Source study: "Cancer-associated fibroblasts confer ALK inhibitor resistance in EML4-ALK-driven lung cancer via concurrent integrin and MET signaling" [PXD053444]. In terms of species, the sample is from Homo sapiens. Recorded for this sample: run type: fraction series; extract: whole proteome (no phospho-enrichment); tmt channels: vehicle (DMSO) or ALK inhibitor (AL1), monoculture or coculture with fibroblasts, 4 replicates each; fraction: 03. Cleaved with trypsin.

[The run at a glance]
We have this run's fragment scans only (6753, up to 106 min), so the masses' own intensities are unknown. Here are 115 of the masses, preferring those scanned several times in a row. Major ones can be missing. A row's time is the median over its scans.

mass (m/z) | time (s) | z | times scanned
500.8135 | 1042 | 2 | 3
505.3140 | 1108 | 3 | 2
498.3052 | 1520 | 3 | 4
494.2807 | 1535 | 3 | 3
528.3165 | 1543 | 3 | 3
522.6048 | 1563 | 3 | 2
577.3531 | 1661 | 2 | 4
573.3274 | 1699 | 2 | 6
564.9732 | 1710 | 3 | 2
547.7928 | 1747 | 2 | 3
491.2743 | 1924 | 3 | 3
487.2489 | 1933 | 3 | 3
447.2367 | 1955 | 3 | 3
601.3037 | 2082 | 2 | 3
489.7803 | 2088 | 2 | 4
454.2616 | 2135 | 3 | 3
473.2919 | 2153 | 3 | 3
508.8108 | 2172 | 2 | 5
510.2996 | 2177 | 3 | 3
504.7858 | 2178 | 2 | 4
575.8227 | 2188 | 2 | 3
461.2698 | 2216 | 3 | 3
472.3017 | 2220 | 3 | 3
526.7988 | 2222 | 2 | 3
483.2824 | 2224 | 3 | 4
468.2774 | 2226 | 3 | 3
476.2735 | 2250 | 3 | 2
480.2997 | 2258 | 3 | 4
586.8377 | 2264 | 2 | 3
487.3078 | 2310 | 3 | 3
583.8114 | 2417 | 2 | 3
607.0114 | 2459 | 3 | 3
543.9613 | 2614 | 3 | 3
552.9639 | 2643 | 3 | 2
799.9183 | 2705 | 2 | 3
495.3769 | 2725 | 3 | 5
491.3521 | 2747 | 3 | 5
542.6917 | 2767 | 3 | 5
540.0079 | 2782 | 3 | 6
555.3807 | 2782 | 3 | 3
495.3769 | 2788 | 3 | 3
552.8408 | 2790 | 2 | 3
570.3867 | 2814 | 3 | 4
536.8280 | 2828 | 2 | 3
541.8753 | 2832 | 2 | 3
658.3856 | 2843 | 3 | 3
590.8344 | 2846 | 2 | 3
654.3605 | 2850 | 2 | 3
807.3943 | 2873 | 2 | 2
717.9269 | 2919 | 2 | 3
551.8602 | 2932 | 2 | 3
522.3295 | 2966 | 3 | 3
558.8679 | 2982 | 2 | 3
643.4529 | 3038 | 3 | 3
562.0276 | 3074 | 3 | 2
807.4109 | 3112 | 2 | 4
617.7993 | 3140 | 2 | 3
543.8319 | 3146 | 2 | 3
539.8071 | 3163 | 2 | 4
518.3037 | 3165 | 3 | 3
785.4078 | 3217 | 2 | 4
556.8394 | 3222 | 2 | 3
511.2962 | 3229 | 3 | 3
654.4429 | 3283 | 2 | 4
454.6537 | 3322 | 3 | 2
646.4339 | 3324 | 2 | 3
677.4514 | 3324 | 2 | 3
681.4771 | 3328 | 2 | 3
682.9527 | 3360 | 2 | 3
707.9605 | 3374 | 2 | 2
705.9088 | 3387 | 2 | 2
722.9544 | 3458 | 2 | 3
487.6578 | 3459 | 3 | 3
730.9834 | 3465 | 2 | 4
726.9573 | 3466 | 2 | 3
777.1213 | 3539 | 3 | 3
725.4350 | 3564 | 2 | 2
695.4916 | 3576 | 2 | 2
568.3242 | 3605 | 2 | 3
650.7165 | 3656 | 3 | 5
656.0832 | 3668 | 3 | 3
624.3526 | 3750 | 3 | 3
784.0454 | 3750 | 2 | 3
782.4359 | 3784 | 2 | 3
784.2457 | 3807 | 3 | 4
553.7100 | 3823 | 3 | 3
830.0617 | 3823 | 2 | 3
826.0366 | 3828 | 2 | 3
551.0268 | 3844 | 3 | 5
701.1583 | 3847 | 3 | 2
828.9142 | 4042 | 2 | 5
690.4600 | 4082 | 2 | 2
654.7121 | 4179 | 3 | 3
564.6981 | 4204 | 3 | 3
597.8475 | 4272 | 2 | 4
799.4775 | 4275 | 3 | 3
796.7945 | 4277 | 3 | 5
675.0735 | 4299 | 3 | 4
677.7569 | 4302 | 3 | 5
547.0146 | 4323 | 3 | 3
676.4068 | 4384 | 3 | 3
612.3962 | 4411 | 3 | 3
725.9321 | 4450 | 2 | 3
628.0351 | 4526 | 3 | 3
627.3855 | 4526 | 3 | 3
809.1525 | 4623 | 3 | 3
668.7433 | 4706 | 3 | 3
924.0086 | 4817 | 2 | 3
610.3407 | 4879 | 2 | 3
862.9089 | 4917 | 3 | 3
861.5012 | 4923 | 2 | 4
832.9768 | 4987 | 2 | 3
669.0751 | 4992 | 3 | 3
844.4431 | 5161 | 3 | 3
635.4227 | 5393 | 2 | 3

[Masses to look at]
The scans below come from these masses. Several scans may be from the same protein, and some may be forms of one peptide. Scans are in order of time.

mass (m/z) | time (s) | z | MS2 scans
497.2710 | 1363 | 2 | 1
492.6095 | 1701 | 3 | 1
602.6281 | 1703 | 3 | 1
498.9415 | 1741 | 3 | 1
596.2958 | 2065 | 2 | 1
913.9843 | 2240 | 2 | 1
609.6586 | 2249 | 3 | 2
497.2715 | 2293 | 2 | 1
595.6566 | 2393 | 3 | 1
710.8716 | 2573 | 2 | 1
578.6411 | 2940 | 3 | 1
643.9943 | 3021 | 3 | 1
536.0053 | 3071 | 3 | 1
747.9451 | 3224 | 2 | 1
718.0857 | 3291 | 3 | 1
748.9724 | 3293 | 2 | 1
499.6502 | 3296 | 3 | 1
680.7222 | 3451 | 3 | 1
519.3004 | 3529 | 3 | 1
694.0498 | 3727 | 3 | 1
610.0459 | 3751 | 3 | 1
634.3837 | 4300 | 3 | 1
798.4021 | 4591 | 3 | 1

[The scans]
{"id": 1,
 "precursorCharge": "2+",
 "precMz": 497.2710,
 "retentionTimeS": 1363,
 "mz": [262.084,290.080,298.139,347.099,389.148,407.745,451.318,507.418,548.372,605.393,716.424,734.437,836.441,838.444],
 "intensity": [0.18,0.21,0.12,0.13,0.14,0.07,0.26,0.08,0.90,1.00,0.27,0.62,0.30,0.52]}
Peptide: (ac)-M(ox)AGAGPK(tmtpro) (prob. 0.95)
Source protein: Putative L-type amino acid transporter 1-like protein IMAA (SLC7A5P2, Q9GIP4) (or a close relative)
Ions assigned: b4 at 389.15 | y1 at 451.32 | y2 at 548.37 | y3 at 605.39 | y5-NH3 at 716.42

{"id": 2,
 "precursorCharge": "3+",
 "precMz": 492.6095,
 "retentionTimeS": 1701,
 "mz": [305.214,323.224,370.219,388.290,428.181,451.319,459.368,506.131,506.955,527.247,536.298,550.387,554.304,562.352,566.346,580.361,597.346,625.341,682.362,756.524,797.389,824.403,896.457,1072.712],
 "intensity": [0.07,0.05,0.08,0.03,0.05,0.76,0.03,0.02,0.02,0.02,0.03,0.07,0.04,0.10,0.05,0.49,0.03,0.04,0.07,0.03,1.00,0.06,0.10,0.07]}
Peptide: NRVPSAGDVEK(tmtpro) (prob. 0.99)
Source protein: Mitochondrial import receptor subunit TOM34 (TOMM34, Q15785)
Ions assigned: cleaved tag at 305.21 | b3 at 370.22 | y1 at 451.32 | internal PSAGDV at 527.25 | b5-H2O at 536.30 | b5 at 554.30 | y2-H2O at 562.35 | y2 at 580.36 | a6 at 597.35 | b6 at 625.34 | b7 at 682.36 | b8 at 797.39 | b9 at 896.46

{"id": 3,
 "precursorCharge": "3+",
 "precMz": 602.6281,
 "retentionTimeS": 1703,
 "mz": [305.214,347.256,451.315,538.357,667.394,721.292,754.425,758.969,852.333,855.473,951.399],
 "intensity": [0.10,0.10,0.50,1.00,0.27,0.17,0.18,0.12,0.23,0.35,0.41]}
Peptide: TDSTC(cam)RMVTSESK(tmtpro) (prob. 0.99)
Source protein: Transferrin receptor protein 1 (TFRC, P02786)
Ions assigned: cleaved tag at 305.21 | y1 at 451.32 | y3 at 667.39 | b6 at 721.29 | y4 at 754.43 | b7 at 852.33 | y5 at 855.47 | b8 at 951.40

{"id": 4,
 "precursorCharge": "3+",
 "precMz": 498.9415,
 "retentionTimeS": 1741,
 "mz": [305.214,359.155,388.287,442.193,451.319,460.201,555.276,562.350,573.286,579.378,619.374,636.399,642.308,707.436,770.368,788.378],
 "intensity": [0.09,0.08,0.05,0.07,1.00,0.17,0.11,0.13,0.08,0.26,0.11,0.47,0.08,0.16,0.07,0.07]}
Peptide: TQETLSQAGQK(tmtpro) (prob. 0.99)
Source protein: Tumor protein D54 (TPD52L2, O43399)
Ions assigned: cleaved tag at 305.21 | b3 at 359.16 | b4-H2O at 442.19 | y1 at 451.32 | b4 at 460.20 | b5-H2O at 555.28 | y2-NH3 at 562.35 | b5 at 573.29 | y2 at 579.38 | y3-NH3 at 619.37 | y3 at 636.40 | b6-H2O at 642.31 | y4 at 707.44 | b7-H2O at 770.37 | b7 at 788.38

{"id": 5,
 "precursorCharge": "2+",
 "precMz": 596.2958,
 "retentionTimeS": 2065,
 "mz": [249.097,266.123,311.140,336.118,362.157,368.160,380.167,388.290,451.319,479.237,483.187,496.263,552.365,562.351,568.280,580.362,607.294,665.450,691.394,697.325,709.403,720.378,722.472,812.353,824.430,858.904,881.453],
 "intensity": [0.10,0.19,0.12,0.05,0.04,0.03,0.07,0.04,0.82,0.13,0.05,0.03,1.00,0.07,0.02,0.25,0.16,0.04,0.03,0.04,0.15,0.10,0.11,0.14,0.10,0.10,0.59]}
Peptide: FYGDEEK(tmtpro) (prob. 0.99)
Source protein: Calreticulin (CALR, P27797)
Ions assigned: b2 at 311.14 | internal YGD at 336.12 | b3 at 368.16 | y1 at 451.32 | b4 at 483.19 | y2-H2O at 562.35 | y2 at 580.36 | y3-H2O at 691.39 | y3 at 709.40 | y4 at 824.43 | y5 at 881.45

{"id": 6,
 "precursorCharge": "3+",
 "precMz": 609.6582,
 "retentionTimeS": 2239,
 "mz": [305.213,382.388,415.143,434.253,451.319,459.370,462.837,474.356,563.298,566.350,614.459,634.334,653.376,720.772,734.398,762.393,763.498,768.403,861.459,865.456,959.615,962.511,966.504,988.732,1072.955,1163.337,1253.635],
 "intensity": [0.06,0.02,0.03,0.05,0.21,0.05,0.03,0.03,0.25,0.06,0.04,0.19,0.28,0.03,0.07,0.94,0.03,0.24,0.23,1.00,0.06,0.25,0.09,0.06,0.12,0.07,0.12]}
Peptide: (tmtpro)-EEAQVTPDSDK(tmtpro) (prob. 0.99)
Source protein: Filamin-B (FLNB, O75369)
Ions assigned: cleaved tag at 305.21 | internal PDSD at 415.14 | b1 at 434.25 | y1 at 451.32 | b2 at 563.30 | y2 at 566.35 | b3 at 634.33 | y3 at 653.38 | a4 at 734.40 | b4 at 762.39 | y4 at 768.40 | b5 at 861.46 | y5 at 865.46 | b6 at 962.51 | y6 at 966.50

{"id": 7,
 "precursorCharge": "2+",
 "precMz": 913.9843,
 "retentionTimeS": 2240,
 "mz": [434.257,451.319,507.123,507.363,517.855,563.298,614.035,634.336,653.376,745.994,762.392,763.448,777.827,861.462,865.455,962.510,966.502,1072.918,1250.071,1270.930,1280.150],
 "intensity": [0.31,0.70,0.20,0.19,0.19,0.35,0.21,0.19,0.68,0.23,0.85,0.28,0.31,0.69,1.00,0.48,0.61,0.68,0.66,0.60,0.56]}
Same neutral mass as scan 6, in a different charge state and at about the same time. Recurring here: that scan's b3, b4, b5, b6, y1, y3, y5 and y6.
Peptide: (tmtpro)-EEAQVTPDSDK(tmtpro) (prob. 0.99)
Source protein: Filamin-B (FLNB, O75369)
Ions assigned: b1 at 434.26 | y1 at 451.32 | b2 at 563.30 | b3 at 634.34 | y3 at 653.38 | b4 at 762.39 | b5 at 861.46 | y5 at 865.46 | b6 at 962.51 | y6 at 966.50

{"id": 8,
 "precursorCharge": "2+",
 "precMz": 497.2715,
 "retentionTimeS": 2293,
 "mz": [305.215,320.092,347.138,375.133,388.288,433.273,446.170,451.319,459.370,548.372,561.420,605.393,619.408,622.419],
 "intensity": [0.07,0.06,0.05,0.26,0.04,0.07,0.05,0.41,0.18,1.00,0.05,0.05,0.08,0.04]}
Same precursor as scan 1, but 15 min later. Shared peaks include scan 1's y1, y2 and y3.
Peptide: (ac)-M(ox)AGAGPK(tmtpro) (prob. 0.98)
Source protein: Putative L-type amino acid transporter 1-like protein IMAA (SLC7A5P2, Q9GIP4) (or a close relative)
Ions assigned: cleaved tag at 305.22 | b5 at 446.17 | y1 at 451.32 | y2 at 548.37 | y3 at 605.39

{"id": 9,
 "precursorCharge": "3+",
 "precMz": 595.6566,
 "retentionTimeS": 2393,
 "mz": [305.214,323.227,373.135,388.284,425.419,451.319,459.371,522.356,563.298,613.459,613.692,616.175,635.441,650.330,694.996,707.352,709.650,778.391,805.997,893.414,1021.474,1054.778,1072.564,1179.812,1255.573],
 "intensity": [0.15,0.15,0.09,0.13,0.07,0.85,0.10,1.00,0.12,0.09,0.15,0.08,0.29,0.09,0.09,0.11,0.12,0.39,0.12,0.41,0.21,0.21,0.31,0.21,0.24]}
Peptide: (tmtpro)-EESGADQELAK(tmtpro) (prob. 0.99)
Source protein: NFX1-type zinc finger-containing protein 1 (ZNFX1, Q9P2E3)
Ions assigned: cleaved tag at 305.21 | internal DQE at 373.14 | y1 at 451.32 | y2 at 522.36 | b2 at 563.30 | y3 at 635.44 | b3 at 650.33 | b4 at 707.35 | b5 at 778.39 | b6 at 893.41 | b7 at 1021.47

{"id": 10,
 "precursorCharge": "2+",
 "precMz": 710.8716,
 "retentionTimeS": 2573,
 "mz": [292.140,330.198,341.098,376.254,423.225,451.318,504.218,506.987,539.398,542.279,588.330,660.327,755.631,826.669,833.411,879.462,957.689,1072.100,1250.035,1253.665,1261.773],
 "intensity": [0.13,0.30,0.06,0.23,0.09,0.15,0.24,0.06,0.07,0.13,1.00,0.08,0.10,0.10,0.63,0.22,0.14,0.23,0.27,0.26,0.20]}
Peptide: (tmtpro)-APDPGHPDPLT (prob. 0.90)
Source protein: F-BAR and double SH3 domains protein 1 (FCHSD1, Q86WN1)
Ions assigned: internal PGH at 292.14 | y3 at 330.20 | b1 at 376.25 | internal PDPL at 423.23 | internal PDPGH at 504.22 | y5 at 542.28 | b3 at 588.33 | y8 at 833.41 | b6 at 879.46

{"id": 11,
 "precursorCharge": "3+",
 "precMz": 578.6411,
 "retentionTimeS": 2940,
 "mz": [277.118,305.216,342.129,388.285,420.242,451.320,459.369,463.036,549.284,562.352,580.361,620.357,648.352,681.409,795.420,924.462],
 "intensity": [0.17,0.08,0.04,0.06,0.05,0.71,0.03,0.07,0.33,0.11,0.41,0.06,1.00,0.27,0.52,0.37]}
Peptide: (tmtpro)-DEVFEETEK(tmtpro) (prob. 0.99)
Source protein: Dynamin-binding protein (DNMBP, Q6XZF7)
Ions assigned: internal FE at 277.12 | cleaved tag at 305.22 | b1 at 420.24 | y1 at 451.32 | b2 at 549.28 | y2-H2O at 562.35 | y2 at 580.36 | a3 at 620.36 | b3 at 648.35 | y3 at 681.41 | b4 at 795.42 | b5 at 924.46

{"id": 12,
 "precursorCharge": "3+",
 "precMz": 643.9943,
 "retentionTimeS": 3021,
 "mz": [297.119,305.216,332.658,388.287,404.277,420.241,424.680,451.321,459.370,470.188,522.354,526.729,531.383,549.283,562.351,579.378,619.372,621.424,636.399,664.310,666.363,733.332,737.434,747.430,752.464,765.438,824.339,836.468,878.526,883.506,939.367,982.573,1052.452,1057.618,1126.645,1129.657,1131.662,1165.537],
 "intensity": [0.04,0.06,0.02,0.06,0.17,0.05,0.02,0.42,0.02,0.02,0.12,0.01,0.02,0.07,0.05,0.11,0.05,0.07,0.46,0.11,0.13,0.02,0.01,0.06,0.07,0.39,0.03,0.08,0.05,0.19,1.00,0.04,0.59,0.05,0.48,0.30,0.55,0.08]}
Peptide: (tmtpro)-DEDC(cam)DLLEGQK(tmtpro) (prob. 0.99)
Source protein: Protein odr-4 homolog (ODR4, Q5SWX8)
Ions assigned: cleaved tag at 305.22 | b1 at 420.24 | y1 at 451.32 | b2 at 549.28 | y2-NH3 at 562.35 | y2 at 579.38 | y3-NH3 at 619.37 | y3 at 636.40 | b3 at 664.31 | y4-H2O at 747.43 | y4 at 765.44 | b4 at 824.34 | y5 at 878.53 | b5 at 939.37 | b6 at 1052.45 | b7 at 1165.54

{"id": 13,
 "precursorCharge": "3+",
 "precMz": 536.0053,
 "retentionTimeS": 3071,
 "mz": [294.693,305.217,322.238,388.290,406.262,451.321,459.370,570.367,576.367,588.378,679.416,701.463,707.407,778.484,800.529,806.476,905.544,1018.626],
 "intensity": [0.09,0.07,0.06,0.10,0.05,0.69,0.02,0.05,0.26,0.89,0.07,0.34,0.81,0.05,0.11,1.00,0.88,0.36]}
Peptide: (tmtpro)-TIGMVVIHK(tmtpro) (prob. 0.99)
Source protein: N(4)-(beta-N-acetylglucosaminyl)-L-asparaginase (AGA, P20933)
Ions assigned: y2^2 at 294.69 | cleaved tag at 305.22 | b1 at 406.26 | y1 at 451.32 | y2-H2O at 570.37 | b3 at 576.37 | y2 at 588.38 | a4 at 679.42 | y3 at 701.46 | b4 at 707.41 | a5 at 778.48 | y4 at 800.53 | b5 at 806.48 | b6 at 905.54 | b7 at 1018.63

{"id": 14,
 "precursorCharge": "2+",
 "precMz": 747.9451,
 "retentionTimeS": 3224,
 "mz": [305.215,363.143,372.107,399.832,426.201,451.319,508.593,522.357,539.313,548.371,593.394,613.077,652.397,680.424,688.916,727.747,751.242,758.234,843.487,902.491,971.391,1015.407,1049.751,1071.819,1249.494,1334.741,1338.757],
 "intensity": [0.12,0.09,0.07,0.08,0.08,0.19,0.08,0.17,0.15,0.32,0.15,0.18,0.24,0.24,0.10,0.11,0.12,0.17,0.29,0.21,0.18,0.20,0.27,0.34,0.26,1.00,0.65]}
Peptide: (tmtpro)-SFLYSAAK(tmtpro) (prob. 0.99)
Source protein: Stanniocalcin-1 (STC1, P52823)
Ions assigned: cleaved tag at 305.22 | y1 at 451.32 | y2 at 522.36 | b2 at 539.31 | y3 at 593.39 | b3 at 652.40 | y4 at 680.42 | y5 at 843.49 | b5 at 902.49

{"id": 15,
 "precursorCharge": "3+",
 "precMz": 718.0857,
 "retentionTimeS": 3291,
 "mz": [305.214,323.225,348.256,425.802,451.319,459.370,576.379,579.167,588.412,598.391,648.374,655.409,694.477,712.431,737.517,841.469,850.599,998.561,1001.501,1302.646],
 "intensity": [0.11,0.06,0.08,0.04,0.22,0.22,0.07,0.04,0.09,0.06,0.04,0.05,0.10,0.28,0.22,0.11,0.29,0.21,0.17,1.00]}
Peptide: (tmtpro)-K(tmtpro)IPGFC(cam)EGGFK(tmtpro) (prob. 0.99)
Source protein: Serine incorporator 3 (SERINC3, Q13530)
Ions assigned: cleaved tag at 305.21 | b2^2 at 425.80 | y1 at 451.32 | b5^2 at 576.38 | y2 at 598.39 | y3 at 655.41 | y4 at 712.43 | b1 at 737.52 | y5 at 841.47 | b2 at 850.60 | y6 at 1001.50 | y9 at 1302.65

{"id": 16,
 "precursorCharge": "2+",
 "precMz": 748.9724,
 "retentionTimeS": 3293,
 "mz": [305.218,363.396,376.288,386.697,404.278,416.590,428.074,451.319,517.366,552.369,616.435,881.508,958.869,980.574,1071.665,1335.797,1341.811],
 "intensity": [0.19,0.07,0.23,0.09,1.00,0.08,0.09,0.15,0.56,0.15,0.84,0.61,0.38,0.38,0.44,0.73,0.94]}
Peptide: (tmtpro)-VIVMPTTK(tmtpro) (prob. 0.98)
Source protein: Isoleucine--tRNA ligase, mitochondrial (IARS2, Q9NSE4)
Ions assigned: a1 at 376.29 | y1 at 451.32 | b2 at 517.37 | y2 at 552.37 | b3 at 616.44 | y5 at 881.51 | y6 at 980.57

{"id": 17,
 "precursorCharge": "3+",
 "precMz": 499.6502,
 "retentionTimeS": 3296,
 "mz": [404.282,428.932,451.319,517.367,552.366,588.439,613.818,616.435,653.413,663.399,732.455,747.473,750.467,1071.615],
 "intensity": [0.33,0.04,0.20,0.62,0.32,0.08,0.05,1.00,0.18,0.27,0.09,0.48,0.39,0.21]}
The same neutral mass as scan 16, at another charge and at about the same time. Shared peaks include that scan's b2, b3, y1 and y2.
Peptide: (tmtpro)-VIVMPTTK(tmtpro) (prob. 0.99)
Source protein: Isoleucine--tRNA ligase, mitochondrial (IARS2, Q9NSE4)
Ions assigned: b1 at 404.28 | y1 at 451.32 | b2 at 517.37 | y2 at 552.37 | a3 at 588.44 | b3 at 616.44 | y3 at 653.41 | y4-H2O at 732.46 | b4 at 747.47 | y4 at 750.47

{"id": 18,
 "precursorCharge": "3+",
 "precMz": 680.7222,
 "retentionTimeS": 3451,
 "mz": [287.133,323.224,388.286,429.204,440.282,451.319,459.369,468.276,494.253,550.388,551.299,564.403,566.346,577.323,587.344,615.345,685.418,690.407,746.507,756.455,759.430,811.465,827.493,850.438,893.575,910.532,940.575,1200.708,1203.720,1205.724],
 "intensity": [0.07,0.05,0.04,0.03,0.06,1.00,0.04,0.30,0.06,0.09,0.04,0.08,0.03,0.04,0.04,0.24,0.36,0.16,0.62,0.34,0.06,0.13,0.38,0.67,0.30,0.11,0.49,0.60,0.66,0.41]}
Peptide: (tmtpro)-AGGSLC(cam)HILAAAYK(tmtpro) (prob. 0.99)
Source protein: SWI/SNF complex subunit SMARCC2 (SMARCC2, Q8TAQ2)
Ions assigned: y1 at 451.32 | b7^2 at 494.25 | b4 at 577.32 | y8-NH3^2 at 587.34 | y3 at 685.42 | b5 at 690.41 | y4 at 756.46 | y5 at 827.49 | b6 at 850.44 | y6 at 940.58

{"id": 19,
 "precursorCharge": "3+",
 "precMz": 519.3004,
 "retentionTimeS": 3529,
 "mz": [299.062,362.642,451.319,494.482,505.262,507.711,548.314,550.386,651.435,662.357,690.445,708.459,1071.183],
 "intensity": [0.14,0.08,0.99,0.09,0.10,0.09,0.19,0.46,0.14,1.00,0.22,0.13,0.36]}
Peptide: (tmtpro)-GWNWGTVK(tmtpro) (prob. 0.99)
Source protein: FACT complex subunit SSRP1 (SSRP1, Q08945)
Ions assigned: y1 at 451.32 | b2 at 548.31 | y2 at 550.39 | y3 at 651.44 | b3 at 662.36 | y4-H2O at 690.45 | y4 at 708.46

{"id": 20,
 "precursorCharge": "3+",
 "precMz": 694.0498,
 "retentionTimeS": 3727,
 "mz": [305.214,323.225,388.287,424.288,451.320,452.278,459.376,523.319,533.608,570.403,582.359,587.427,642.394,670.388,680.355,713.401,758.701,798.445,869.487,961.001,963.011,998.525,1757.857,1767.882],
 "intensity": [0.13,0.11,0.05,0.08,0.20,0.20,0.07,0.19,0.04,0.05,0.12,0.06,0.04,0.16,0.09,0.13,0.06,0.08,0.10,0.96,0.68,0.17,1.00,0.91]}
Peptide: (tmtpro)-FAFQAEVNRMMK(tmtpro) (prob. 0.99)
Source protein: Endoplasmin (HSP90B1, P14625)
Ions assigned: cleaved tag at 305.21 | a1 at 424.29 | y1 at 451.32 | b1 at 452.28 | b2 at 523.32 | y2 at 582.36 | a3 at 642.39 | b3 at 670.39 | y3 at 713.40 | b4 at 798.45 | b5 at 869.49 | b6 at 998.53

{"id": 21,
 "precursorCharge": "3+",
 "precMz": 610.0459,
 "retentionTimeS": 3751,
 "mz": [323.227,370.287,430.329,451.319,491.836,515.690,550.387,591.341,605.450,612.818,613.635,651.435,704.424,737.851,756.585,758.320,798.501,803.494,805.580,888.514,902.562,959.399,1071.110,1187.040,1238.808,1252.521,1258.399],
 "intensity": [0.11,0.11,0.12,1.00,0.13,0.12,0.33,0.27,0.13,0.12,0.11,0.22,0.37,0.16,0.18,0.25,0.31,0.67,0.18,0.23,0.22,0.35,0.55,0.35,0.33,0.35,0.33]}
Peptide: (tmtpro)-GQTLVVQFTVK(tmtpro) (prob. 0.99)
Source protein: Calreticulin (CALR, P27797)
Ions assigned: y1 at 451.32 | y2 at 550.39 | b3 at 591.34 | y3 at 651.44 | b4 at 704.42 | y4 at 798.50 | b5 at 803.49 | b6 at 902.56

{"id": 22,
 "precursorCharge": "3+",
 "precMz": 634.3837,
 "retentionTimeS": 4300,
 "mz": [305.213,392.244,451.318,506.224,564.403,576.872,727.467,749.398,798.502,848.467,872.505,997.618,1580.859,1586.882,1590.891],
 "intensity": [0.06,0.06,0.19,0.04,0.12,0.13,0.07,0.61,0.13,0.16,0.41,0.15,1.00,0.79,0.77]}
Peptide: (tmtpro)-SLEDVVRAYLK(tmtpro) (prob. 0.99)
Source protein: Eukaryotic translation initiation factor 3 subunit A (EIF3A, Q14152)
Ions assigned: cleaved tag at 305.21 | b1 at 392.24 | y1 at 451.32 | y2 at 564.40 | y7^2 at 576.87 | y3 at 727.47 | b4 at 749.40 | y4 at 798.50 | b5 at 848.47

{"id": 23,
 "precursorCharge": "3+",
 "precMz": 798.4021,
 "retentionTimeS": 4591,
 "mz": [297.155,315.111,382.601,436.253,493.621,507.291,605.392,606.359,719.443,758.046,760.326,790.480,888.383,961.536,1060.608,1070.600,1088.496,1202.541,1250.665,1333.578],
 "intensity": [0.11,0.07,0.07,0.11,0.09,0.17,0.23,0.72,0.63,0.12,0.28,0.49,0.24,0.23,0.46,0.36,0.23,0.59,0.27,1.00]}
Peptide: (tmtpro)-MAVLANGVMNSLQDRYGSY (prob. 0.99)
Source protein: ADP-ribosylation factor GTPase-activating protein 2 (ARFGAP2, Q8N6H7)
Ions assigned: b1 at 436.25 | b2 at 507.29 | b3 at 606.36 | b4 at 719.44 | y6 at 760.33 | b5 at 790.48 | y7 at 888.38 | b7 at 961.54 | b8 at 1060.61 | y9 at 1088.50 | y10 at 1202.54 | y11 at 1333.58

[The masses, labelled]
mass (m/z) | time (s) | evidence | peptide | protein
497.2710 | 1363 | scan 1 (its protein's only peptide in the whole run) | (ac)-M(ox)AGAGPK(tmtpro) | SLC7A5P2 (or a close relative) (rests on one peptide)
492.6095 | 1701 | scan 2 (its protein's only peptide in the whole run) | NRVPSAGDVEK(tmtpro) | TOMM34 (rests on one peptide)
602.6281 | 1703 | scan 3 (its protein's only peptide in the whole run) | TDSTC(cam)RMVTSESK(tmtpro) | TFRC (rests on one peptide)
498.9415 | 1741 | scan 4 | TQETLSQAGQK(tmtpro) | TPD52L2
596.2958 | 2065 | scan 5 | FYGDEEK(tmtpro) | CALR
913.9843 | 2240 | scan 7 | (tmtpro)-EEAQVTPDSDK(tmtpro) | FLNB
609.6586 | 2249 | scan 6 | (tmtpro)-EEAQVTPDSDK(tmtpro) | FLNB
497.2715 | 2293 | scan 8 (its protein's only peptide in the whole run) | (ac)-M(ox)AGAGPK(tmtpro) | SLC7A5P2 (or a close relative) (rests on one peptide)
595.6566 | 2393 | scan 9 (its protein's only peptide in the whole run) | (tmtpro)-EESGADQELAK(tmtpro) | ZNFX1 (rests on one peptide)
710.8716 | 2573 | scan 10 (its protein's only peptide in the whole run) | (tmtpro)-APDPGHPDPLT | FCHSD1 (rests on one peptide)
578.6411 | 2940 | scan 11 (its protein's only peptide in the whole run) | (tmtpro)-DEVFEETEK(tmtpro) | DNMBP (rests on one peptide)
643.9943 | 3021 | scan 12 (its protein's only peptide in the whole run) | (tmtpro)-DEDC(cam)DLLEGQK(tmtpro) | ODR4 (rests on one peptide)
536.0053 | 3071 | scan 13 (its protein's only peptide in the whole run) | (tmtpro)-TIGMVVIHK(tmtpro) | AGA (rests on one peptide)
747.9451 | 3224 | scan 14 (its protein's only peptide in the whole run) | (tmtpro)-SFLYSAAK(tmtpro) | STC1 (rests on one peptide)
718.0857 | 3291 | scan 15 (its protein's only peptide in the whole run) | (tmtpro)-K(tmtpro)IPGFC(cam)EGGFK(tmtpro) | SERINC3 (rests on one peptide)
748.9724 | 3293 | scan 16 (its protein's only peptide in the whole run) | (tmtpro)-VIVMPTTK(tmtpro) | IARS2 (rests on one peptide)
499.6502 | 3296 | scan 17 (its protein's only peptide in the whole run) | (tmtpro)-VIVMPTTK(tmtpro) | IARS2 (rests on one peptide)
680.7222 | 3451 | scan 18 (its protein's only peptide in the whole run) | (tmtpro)-AGGSLC(cam)HILAAAYK(tmtpro) | SMARCC2 (rests on one peptide)
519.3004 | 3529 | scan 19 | (tmtpro)-GWNWGTVK(tmtpro) | SSRP1
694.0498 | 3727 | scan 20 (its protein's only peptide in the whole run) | (tmtpro)-FAFQAEVNRMMK(tmtpro) | HSP90B1 (rests on one peptide)
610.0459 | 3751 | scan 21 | (tmtpro)-GQTLVVQFTVK(tmtpro) | CALR
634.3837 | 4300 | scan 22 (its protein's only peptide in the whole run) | (tmtpro)-SLEDVVRAYLK(tmtpro) | EIF3A (rests on one peptide)
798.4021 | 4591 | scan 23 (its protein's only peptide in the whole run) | (tmtpro)-MAVLANGVMNSLQDRYGSY | ARFGAP2 (rests on one peptide)

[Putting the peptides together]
- Scans 5 and 21: 2 peptides of Calreticulin (CALR, P27797). These scans cover residues 56-62 and 88-98 of its 417 residues.